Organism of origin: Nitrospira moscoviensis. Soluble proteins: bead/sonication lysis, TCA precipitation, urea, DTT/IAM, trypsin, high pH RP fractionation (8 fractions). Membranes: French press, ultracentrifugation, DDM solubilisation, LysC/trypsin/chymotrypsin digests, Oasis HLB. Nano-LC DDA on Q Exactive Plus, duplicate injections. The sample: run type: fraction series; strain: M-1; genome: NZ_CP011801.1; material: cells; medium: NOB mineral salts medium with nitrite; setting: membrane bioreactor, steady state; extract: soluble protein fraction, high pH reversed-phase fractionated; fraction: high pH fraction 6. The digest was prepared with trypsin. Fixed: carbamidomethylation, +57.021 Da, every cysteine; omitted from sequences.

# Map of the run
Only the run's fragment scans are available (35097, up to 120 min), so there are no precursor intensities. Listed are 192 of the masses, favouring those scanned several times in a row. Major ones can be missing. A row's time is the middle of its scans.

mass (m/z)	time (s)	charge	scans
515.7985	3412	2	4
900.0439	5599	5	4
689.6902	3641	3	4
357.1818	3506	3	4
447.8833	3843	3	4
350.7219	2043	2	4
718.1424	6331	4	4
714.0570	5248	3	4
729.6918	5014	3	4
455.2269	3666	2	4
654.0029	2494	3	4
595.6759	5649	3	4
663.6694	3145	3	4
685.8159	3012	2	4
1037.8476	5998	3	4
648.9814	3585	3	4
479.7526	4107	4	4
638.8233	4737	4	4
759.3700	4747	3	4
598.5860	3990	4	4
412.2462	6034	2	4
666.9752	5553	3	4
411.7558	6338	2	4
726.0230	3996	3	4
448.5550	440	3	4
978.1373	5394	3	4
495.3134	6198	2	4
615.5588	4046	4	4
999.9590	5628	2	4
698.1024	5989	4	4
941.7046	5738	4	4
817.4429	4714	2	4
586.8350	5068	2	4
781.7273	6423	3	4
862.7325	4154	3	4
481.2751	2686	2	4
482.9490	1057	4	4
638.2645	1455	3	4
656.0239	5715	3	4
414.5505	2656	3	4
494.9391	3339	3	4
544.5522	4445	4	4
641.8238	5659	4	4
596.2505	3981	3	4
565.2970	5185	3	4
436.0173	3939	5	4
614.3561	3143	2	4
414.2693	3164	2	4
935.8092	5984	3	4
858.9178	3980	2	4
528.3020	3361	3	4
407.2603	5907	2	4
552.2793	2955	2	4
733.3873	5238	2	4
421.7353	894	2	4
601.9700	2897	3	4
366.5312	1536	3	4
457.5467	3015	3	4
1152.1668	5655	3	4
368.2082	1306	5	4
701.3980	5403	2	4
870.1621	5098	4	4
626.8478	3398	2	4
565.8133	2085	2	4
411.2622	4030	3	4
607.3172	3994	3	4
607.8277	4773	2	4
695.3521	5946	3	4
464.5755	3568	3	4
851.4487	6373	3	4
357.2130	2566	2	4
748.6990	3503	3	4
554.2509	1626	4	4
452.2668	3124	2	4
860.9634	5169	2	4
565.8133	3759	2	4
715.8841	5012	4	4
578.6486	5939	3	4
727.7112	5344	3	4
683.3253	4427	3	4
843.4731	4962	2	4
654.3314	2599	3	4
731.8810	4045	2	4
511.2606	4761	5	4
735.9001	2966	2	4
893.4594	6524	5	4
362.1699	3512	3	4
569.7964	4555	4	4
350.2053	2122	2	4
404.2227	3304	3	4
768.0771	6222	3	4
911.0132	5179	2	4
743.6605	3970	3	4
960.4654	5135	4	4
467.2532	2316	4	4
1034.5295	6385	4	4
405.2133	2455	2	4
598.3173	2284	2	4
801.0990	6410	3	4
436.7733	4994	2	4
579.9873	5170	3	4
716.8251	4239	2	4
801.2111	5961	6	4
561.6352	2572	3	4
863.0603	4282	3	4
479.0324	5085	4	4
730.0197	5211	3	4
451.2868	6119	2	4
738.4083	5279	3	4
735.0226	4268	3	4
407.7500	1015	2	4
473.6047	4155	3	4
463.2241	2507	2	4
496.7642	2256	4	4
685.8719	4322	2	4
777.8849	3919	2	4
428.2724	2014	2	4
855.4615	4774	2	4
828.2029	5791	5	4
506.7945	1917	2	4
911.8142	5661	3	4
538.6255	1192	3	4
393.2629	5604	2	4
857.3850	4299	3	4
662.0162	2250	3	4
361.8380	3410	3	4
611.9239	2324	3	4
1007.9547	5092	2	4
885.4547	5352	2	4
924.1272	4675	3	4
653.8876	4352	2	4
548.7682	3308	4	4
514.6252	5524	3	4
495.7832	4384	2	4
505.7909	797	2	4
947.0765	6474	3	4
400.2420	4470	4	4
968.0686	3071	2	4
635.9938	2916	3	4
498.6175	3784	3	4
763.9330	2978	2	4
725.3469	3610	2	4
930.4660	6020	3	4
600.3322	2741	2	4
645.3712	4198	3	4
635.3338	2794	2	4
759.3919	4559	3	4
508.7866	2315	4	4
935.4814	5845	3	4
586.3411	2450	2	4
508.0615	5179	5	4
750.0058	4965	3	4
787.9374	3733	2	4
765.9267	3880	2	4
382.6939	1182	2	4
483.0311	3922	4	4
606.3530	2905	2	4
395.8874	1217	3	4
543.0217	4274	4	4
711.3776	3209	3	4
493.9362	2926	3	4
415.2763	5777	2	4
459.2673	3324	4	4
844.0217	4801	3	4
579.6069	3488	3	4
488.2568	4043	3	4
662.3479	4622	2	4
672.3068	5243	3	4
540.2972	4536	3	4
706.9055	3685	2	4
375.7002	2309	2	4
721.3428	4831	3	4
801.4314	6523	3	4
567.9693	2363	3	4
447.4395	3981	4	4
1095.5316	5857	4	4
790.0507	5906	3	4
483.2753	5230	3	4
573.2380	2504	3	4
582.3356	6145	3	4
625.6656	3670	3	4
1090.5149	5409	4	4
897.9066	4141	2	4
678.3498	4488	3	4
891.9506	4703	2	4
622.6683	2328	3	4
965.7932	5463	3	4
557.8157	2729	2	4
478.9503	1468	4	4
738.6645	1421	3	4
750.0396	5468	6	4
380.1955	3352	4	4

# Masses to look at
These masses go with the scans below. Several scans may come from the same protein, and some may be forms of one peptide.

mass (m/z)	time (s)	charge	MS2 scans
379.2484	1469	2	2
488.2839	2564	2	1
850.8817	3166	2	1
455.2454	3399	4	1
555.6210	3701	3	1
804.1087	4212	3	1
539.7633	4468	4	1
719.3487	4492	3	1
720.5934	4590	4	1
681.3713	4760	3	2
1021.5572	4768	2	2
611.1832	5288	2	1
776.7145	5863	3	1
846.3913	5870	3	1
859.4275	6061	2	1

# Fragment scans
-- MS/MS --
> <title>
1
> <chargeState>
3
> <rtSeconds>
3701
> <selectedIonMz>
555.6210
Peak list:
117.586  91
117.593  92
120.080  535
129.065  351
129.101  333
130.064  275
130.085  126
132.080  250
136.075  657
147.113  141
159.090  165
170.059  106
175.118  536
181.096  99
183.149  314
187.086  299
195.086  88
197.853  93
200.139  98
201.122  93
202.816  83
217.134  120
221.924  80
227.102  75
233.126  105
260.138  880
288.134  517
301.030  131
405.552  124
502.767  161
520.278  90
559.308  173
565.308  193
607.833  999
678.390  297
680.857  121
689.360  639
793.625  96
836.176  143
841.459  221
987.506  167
Peak identities: 136.075 (immonium Y), 159.090 (immonium W), 175.118 (y1), 227.102 (int PE), 260.138 (a2), 288.134 (b2), 502.767 (y8 2+), 559.308 (y9 2+), 607.833 (y10 2+), 680.857 (y11-NH3 2+), 689.360 (y11 2+), 987.506 (y8-NH3)
Peptide: TWYPLGYNIRPER
Certainty: good, 90%
Source protein: Adenine DNA glycosylase (mutY, A0A0K2GCP6)

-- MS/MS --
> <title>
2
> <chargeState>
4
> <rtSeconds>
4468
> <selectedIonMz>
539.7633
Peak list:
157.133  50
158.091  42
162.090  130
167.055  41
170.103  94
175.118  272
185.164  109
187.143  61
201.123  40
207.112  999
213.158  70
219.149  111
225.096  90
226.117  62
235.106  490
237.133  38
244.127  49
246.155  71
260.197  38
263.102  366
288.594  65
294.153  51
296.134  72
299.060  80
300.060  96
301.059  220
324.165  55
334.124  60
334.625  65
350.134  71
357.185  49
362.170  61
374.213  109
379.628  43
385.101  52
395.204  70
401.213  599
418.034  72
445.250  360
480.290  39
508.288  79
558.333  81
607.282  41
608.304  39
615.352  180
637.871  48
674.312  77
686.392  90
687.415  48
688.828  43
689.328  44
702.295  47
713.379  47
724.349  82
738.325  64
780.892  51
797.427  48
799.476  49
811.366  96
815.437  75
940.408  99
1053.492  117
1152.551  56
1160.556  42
Peak identities: 158.091 (y1-NH3), 175.118 (y1), 185.164 (int VI-CO), 207.112 (a2), 213.158 (int VI), 225.096 (int SH), 235.106 (b2), 237.133 (int HV), 263.102 (int FD), 296.134 (int ASH), 324.165 (int SHV), 350.134 (b3), 362.170 (int DFV), 395.204 (int ASHV), 401.213 (y3), 674.312 (y6), 688.828 (y12 2+), 689.328 (y12 2+ iso1), 724.349 (y13 2+), 780.892 (y14 2+), 811.366 (y7), 940.408 (y8), 1053.492 (y9), 1152.551 (y10)
Peptide: SFDFVIASHVLEHSADPER
Certainty: firm, 99%
Source protein: Methyltransferase type 11 domain-containing protein (NITMOv2_3505, A0A0K2GH13)

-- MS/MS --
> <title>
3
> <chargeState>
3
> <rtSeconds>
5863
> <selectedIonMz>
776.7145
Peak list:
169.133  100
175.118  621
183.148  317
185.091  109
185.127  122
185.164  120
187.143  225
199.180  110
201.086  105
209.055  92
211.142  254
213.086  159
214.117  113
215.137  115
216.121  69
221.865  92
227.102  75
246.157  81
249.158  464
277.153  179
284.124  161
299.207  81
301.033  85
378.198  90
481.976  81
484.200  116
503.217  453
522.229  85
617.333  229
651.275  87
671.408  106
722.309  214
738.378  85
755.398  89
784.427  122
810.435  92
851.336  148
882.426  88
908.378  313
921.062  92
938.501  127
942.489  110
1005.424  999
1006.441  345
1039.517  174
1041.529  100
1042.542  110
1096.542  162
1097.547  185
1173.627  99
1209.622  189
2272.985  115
Peak identities: 175.118 (y1), 183.148 (int IP-CO), 187.143 (a2), 201.086 (int EA), 211.142 (int IP), 215.137 (b2), 284.124 (int PGE), 484.200 (int PGEAE), 503.217 (y9 2+), 522.229 (y4), 651.275 (y5), 722.309 (y6), 738.378 (b7), 908.378 (y8), 1005.424 (y9), 1039.517 (b10), 1096.542 (b11), 1097.547 (b11 iso1), 1209.622 (b12)
Peptide: TLDGTLHAMVGLIPGEAEMTDR with an M+1 precursor
Certainty: firm, 99%
Source protein: Cobyrinate a,c-diamide synthase (cobB, A0A0K2GAQ6)

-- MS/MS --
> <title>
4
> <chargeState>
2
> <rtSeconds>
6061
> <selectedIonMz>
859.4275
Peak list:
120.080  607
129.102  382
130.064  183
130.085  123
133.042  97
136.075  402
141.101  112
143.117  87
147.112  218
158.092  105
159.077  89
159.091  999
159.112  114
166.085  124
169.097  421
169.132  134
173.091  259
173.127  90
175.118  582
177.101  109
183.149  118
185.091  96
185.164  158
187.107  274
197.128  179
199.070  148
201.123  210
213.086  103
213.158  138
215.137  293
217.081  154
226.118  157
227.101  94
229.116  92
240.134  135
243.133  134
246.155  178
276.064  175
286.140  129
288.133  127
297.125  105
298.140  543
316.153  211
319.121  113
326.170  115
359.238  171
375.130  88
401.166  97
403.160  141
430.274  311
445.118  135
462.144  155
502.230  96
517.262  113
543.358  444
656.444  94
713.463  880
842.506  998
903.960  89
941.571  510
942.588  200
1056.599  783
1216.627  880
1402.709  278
Peak identities: 133.042 (immonium C(cam)), 158.092 (y1-NH3), 159.091 (immonium W), 159.112 (a2), 169.097 (b2-H2O), 175.118 (y1), 187.107 (b2), 199.070 (int SE-H2O), 201.123 (int VE-CO), 217.081 (int SE), 229.116 (int VE), 246.155 (y2), 276.064 (int CD), 286.140 (int VEG), 298.140 (b3-H2O), 359.238 (y3), 375.130 (int CDV), 401.166 (int DVEG), 403.160 (int SEW), 430.274 (y4), 462.144 (int WCD), 502.230 (b4), 543.358 (y5), 656.444 (y6), 713.463 (y7), 842.506 (y8), 941.571 (y9), 1056.599 (y10), 1216.627 (y11), 1402.709 (y12)
Peptide: VSEWCDVEGILALAR
Certainty: firm, 99%
Source protein: Cobyrinate a,c-diamide synthase (cobB, A0A0K2GAQ6)

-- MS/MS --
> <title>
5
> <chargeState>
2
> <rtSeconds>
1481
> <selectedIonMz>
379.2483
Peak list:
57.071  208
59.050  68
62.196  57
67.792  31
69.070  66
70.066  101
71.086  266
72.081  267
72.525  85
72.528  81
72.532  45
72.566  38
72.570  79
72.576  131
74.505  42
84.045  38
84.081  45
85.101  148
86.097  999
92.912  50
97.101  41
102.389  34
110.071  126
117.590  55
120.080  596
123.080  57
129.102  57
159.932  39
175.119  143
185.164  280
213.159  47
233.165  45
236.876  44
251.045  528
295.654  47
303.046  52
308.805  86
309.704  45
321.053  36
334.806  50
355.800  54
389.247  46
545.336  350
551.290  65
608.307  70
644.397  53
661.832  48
Peak identities: 72.081 (immonium V), 86.097 (immonium L/I), 175.119 (y1), 185.164 (a2), 213.159 (b2), 389.247 (y3), 545.336 (y5), 644.397 (y6)
Peptide: IVGVITR
Certainty: good, 85%
Also possible: none of these (speculative, 15%)
Source protein: CBS domain-containing protein (NITMOv2_1028, A0A0K2G9D0)

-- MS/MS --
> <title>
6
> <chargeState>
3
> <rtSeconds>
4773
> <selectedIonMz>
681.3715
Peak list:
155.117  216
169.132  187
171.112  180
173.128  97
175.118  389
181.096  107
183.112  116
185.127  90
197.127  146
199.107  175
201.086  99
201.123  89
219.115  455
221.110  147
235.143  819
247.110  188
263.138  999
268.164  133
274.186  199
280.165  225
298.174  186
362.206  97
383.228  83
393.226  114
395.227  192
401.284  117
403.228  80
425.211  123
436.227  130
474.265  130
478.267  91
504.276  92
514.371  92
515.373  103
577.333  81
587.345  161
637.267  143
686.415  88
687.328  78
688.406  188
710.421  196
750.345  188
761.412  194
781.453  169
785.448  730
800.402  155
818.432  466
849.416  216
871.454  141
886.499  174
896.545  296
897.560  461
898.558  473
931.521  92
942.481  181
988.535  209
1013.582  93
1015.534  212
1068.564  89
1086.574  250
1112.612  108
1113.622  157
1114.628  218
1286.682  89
Peak identities: 175.118 (y1), 235.143 (a2), 263.138 (b2), 274.186 (y2), 280.165 (int VPT-H2O), 298.174 (int VPT), 362.206 (b3), 383.228 (int PTLA), 393.226 (y7 2+), 395.227 (int VPTP), 403.228 (y3), 474.265 (y4), 587.345 (y5), 785.448 (y7), 886.499 (y8), 1015.534 (y9), 1068.564 (y10-H2O), 1086.574 (y10), 1286.682 (y12)
Peptide: VYVPTPVTVAETPTLAEVR
Certainty: firm, 99%
Source protein: PilZ domain-containing protein (NITMOv2_3417, A0A0K2GG24)
Apparently also in the isolation window: KQSEDVLAALGLGGTVTVER (3+), giving 504.276 (y4), 687.328 (b6), 761.412 (y7), 818.432 (y8), 871.454 (b8), 931.521 (y9), 942.481 (b9), 988.535 (y10)

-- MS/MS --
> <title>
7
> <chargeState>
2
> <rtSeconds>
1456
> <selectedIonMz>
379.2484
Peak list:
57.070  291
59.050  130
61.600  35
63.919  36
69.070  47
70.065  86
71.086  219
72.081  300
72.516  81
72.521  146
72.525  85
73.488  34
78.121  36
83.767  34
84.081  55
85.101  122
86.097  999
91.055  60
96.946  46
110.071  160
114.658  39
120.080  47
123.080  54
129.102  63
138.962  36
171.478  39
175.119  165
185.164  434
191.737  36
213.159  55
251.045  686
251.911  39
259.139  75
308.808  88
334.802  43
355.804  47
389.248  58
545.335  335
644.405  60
Same precursor as scan 5 and at about the same time. Shared peaks include that scan's b2, y1, y3, y5 and y6.
Peak identities: 72.081 (immonium V), 86.097 (immonium L/I), 175.119 (y1), 185.164 (a2), 213.159 (b2), 259.139 (y2-NH3), 389.248 (y3), 545.335 (y5), 644.405 (y6)
Peptide: IVGVITR
Certainty: good, 85%
Also possible: none of these (speculative, 15%)
Source protein: CBS domain-containing protein (NITMOv2_1028, A0A0K2G9D0)

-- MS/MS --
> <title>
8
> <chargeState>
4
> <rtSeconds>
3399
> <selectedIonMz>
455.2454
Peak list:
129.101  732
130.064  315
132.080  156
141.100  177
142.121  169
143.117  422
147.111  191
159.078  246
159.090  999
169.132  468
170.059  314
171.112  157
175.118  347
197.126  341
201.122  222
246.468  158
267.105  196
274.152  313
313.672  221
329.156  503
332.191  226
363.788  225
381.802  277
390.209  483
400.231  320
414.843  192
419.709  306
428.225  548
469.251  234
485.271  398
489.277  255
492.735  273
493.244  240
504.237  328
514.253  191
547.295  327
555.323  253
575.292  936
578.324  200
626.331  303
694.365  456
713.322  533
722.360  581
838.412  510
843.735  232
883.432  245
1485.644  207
Peak identities: 159.090 (immonium W), 175.118 (y1), 313.672 (y6 2+), 390.209 (y4), 419.709 (y8 2+), 485.271 (b5), 489.277 (y5), 504.237 (y9-NH3 2+), 626.331 (y6), 694.365 (y13-NH3 2+), 838.412 (y8)
Peptide: KGDLALPVWPDHVGSAR
Certainty: good, 90%
Source protein: CRISPR-associated protein Cas5/DevS (devS, A0A0K2GAG9)
Apparently also in the isolation window: GRDVFFLTGLDEHGQK (4+), giving 147.111 (y1), 329.156 (b3), 332.191 (y3), 428.225 (b4), 469.251 (y4), 575.292 (b5), 713.322 (y6), 722.360 (b6)

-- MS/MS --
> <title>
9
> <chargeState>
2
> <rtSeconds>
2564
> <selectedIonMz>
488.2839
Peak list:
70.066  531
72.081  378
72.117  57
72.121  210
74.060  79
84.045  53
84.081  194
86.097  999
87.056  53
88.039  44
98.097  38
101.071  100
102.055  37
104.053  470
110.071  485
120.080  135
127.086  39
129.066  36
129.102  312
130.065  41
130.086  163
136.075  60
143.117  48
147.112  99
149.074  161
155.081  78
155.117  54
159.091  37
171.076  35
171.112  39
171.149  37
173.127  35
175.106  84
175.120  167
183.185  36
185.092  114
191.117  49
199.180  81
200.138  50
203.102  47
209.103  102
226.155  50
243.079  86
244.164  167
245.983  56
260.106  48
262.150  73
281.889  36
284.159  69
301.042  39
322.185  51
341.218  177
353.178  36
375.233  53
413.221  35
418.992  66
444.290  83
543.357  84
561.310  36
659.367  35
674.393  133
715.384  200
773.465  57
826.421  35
Peak identities: 72.081 (immonium V), 74.060 (a1), 86.097 (immonium L/I), 104.053 (immonium M), 175.106 (a2), 175.120 (y1), 185.092 (b2-H2O), 203.102 (b2), 284.159 (b3-H2O), 444.290 (y4), 543.357 (y5), 674.393 (y6), 773.465 (y7)
Peptide: TTVMVGLVR
Certainty: firm, 99%
Source protein: Cobyrinate a,c-diamide synthase (cobB, A0A0K2GAQ6)

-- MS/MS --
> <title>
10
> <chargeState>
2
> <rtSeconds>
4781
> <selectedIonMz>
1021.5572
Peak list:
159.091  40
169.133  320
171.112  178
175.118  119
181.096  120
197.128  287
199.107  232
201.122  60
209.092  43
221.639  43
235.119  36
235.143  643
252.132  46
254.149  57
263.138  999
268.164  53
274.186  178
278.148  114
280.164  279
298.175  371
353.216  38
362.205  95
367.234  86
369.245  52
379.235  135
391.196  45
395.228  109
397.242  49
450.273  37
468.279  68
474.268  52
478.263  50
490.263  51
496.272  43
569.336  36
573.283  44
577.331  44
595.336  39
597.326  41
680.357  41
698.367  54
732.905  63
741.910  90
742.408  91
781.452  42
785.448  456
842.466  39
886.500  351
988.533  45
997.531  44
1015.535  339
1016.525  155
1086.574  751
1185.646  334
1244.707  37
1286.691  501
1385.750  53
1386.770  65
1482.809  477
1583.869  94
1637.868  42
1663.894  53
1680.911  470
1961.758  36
The same neutral mass as scan 6, at another charge and at about the same time. Recurring here: scan 6's y1, y2, y4, y7, y8, y9, y10 and y12.
Peak identities: 169.133 (int VP-CO), 171.112 (int VA), 175.118 (y1), 181.096 (int PT-H2O), 197.128 (int VP), 199.107 (int PT), 201.122 (int VT), 235.143 (a2), 263.138 (b2), 274.186 (y2), 280.164 (int VPT-H2O), 298.175 (int VPT), 362.205 (b3), 395.228 (int VPTP), 397.242 (int PVTV), 468.279 (int PVTVA), 474.268 (y4), 496.272 (int PTPVT), 569.336 (y5-H2O), 732.905 (y14-H2O 2+), 741.910 (y14 2+), 742.408 (y14 2+ iso1), 785.448 (y7), 886.500 (y8), 997.531 (y9-H2O), 1015.535 (y9), 1086.574 (y10), 1185.646 (y11), 1286.691 (y12), 1385.750 (y13), 1482.809 (y14), 1583.869 (y15), 1663.894 (y16-NH3), 1680.911 (y16)
Peptide: VYVPTPVTVAETPTLAEVR
Certainty: firm, 99%
Source protein: PilZ domain-containing protein (NITMOv2_3417, A0A0K2GG24)

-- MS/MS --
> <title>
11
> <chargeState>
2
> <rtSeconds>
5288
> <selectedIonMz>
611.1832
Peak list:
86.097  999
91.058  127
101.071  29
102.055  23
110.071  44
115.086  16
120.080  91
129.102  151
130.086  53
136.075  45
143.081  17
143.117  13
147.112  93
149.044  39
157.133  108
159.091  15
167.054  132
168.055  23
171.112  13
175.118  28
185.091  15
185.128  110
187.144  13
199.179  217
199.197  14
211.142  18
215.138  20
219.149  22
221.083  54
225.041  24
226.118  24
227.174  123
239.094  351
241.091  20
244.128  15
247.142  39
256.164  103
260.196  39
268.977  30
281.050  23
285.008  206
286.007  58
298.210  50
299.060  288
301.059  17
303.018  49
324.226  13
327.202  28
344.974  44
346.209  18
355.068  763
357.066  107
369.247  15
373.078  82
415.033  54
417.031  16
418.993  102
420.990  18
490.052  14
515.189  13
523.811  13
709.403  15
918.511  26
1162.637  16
Peak identities: none
Peptide: unidentified

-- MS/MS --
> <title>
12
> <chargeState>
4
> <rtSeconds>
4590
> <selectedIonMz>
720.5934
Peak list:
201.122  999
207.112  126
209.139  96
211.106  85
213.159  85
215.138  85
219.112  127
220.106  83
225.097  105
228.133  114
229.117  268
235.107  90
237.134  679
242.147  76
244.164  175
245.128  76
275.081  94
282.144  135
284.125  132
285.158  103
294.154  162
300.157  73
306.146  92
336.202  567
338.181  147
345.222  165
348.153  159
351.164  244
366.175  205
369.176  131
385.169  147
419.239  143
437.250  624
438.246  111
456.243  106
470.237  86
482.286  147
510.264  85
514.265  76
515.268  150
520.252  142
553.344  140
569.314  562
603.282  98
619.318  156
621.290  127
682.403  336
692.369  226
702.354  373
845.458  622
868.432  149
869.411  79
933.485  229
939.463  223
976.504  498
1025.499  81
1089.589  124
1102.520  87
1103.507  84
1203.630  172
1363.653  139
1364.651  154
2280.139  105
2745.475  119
Peak identities: 201.122 (a2), 211.106 (b2-H2O), 228.133 (int GGL), 229.117 (b2), 275.081 (int CGG), 282.144 (b3-H2O), 285.158 (y5 2+), 300.157 (b3), 306.146 (int ASF), 338.181 (int LSH), 345.222 (y3), 369.176 (b4-H2O), 482.286 (y4), 569.314 (y5), 682.403 (y6), 845.458 (y7), 976.504 (y8), 1089.589 (y9), 1102.520 (y20 2+), 1203.630 (y11), 1363.653 (y12), 1364.651 (y12 iso1)
Peptide: EVASFAASHGPIYGECGGLMYLSHGIR
Certainty: good, 90%
Source protein: Cobyrinate a,c-diamide synthase (cobB, A0A0K2GAQ6)

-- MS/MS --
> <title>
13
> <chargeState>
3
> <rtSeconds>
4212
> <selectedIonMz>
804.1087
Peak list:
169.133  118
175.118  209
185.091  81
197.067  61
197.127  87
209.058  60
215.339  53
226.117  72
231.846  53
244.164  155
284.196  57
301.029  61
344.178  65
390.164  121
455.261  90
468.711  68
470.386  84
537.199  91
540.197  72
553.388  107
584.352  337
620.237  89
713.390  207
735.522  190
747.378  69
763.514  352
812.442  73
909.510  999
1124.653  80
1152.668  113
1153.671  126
Peak identities: 169.133 (int PV-CO), 175.118 (y1), 197.127 (int PV), 284.196 (b3), 390.164 (int PYE), 455.261 (y9 2+), 537.199 (int PYEM(ox)), 553.388 (b5), 584.352 (y6), 713.390 (y7), 735.522 (a7), 763.514 (b7), 909.510 (y9), 1152.668 (b10), 1153.671 (b10 iso1)
Peptide: VALLRPIPYEM(ox)TTPVEGPVGVR
Certainty: good, 90%
Source protein: PilZ domain-containing protein (NITMOv2_3417, A0A0K2GG24)

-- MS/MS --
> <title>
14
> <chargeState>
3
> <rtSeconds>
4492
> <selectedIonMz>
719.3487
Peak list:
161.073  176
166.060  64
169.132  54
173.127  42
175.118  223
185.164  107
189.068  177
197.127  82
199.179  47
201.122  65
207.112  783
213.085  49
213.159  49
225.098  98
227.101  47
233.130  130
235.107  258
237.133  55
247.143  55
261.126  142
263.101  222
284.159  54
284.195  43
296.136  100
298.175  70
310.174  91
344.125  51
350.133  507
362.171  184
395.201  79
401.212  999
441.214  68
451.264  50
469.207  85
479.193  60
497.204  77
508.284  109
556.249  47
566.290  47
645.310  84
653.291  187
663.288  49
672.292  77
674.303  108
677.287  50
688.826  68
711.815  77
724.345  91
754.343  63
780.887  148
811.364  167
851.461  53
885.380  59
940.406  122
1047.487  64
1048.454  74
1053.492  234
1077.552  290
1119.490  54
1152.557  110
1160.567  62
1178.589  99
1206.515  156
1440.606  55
The same neutral mass as scan 2, at another charge and at about the same time. Shared peaks include scan 2's y6, y7, y8, y9, y10, y12 2+, y13 2+ and y14 2+.
Peak identities: 175.118 (y1), 185.164 (int VI-CO), 207.112 (a2), 213.085 (int DP), 213.159 (int VI), 225.098 (int SH), 227.101 (int PE), 235.107 (b2), 237.133 (int HV), 247.143 (int FV), 263.101 (int FD), 284.195 (int VIA), 296.136 (int ASH), 350.133 (b3), 362.171 (int DFV), 395.201 (int ASHV), 401.212 (y3), 469.207 (a4), 479.193 (b4-H2O), 497.204 (b4), 645.310 (y11 2+), 674.303 (y6), 688.826 (y12 2+), 724.345 (y13 2+), 780.887 (y14 2+), 811.364 (y7), 940.406 (y8), 1053.492 (y9), 1152.557 (y10)
Peptide: SFDFVIASHVLEHSADPER
Certainty: firm, 99%
Source protein: Methyltransferase type 11 domain-containing protein (NITMOv2_3505, A0A0K2GH13)
Apparently also in the isolation window: GMLSTLDPHSAYMTPDMYK (3+), giving 189.068 (b2), 310.174 (y2), 441.214 (y3), 653.291 (y5), 754.343 (y6), 885.380 (y7), 1206.515 (y10)

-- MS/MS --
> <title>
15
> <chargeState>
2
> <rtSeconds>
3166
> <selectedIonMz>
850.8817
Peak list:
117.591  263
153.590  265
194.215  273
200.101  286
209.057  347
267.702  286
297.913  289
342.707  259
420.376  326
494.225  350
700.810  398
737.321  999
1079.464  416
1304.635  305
Peak identities: 200.101 (b3), 494.225 (y4), 700.810 (y12 2+), 737.321 (y6), 1079.464 (y9)
Peptide: AAGTPSHNLDGWMMGR
Certainty: good, 90%
Source protein: Cobyrinate a,c-diamide synthase (cobB, A0A0K2GAQ6)

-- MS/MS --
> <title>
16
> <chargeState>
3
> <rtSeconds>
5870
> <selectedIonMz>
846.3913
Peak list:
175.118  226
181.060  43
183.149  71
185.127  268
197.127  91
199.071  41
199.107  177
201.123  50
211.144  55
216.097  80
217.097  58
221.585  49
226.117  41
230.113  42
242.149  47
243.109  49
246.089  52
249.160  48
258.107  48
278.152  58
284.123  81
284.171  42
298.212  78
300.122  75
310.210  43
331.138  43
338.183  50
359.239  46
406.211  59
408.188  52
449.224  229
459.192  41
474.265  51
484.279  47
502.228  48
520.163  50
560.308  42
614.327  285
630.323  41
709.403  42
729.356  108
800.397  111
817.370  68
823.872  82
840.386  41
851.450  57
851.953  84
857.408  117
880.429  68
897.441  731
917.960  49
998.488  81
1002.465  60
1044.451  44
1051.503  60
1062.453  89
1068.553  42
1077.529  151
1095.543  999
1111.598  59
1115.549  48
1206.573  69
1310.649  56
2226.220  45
Peak identities: none
Peptide: none found

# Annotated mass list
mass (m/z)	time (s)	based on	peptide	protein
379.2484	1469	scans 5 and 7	IVGVITR	CBS domain-containing protein (A0A0K2G9D0)
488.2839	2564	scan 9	TTVMVGLVR	cobB
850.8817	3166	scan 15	AAGTPSHNLDGWMMGR	cobB
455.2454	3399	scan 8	KGDLALPVWPDHVGSAR	devS
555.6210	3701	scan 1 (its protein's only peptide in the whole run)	TWYPLGYNIRPER	mutY (rests on one peptide)
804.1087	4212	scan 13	VALLRPIPYEM(ox)TTPVEGPVGVR	PilZ domain-containing protein (A0A0K2GG24)
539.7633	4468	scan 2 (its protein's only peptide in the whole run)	SFDFVIASHVLEHSADPER	Methyltransferase type 11 domain-containing protein (A0A0K2GH13) (rests on one peptide)
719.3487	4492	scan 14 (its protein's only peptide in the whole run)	SFDFVIASHVLEHSADPER	Methyltransferase type 11 domain-containing protein (A0A0K2GH13) (rests on one peptide)
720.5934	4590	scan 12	EVASFAASHGPIYGECGGLMYLSHGIR	cobB
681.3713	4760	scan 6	VYVPTPVTVAETPTLAEVR	PilZ domain-containing protein (A0A0K2GG24)
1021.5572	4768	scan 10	VYVPTPVTVAETPTLAEVR	PilZ domain-containing protein (A0A0K2GG24)
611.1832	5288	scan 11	unlabelled	-
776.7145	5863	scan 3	TLDGTLHAMVGLIPGEAEMTDR with an M+1 precursor	cobB
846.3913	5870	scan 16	unlabelled	-
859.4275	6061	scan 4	VSEWCDVEGILALAR	cobB

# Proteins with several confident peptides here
- Scans 3, 4, 9, 12 and 15: 5 peptides of Cobyrinate a,c-diamide synthase (cobB, A0A0K2GAQ6). These scans cover residues 18-26, 53-68, 212-226 and 315-363 of its 458 residues.
- Scans 6, 10 and 13: 2 peptides of PilZ domain-containing protein (NITMOv2_3417, A0A0K2GG24). These scans cover residues 21-42 and 72-90 of its 114 residues.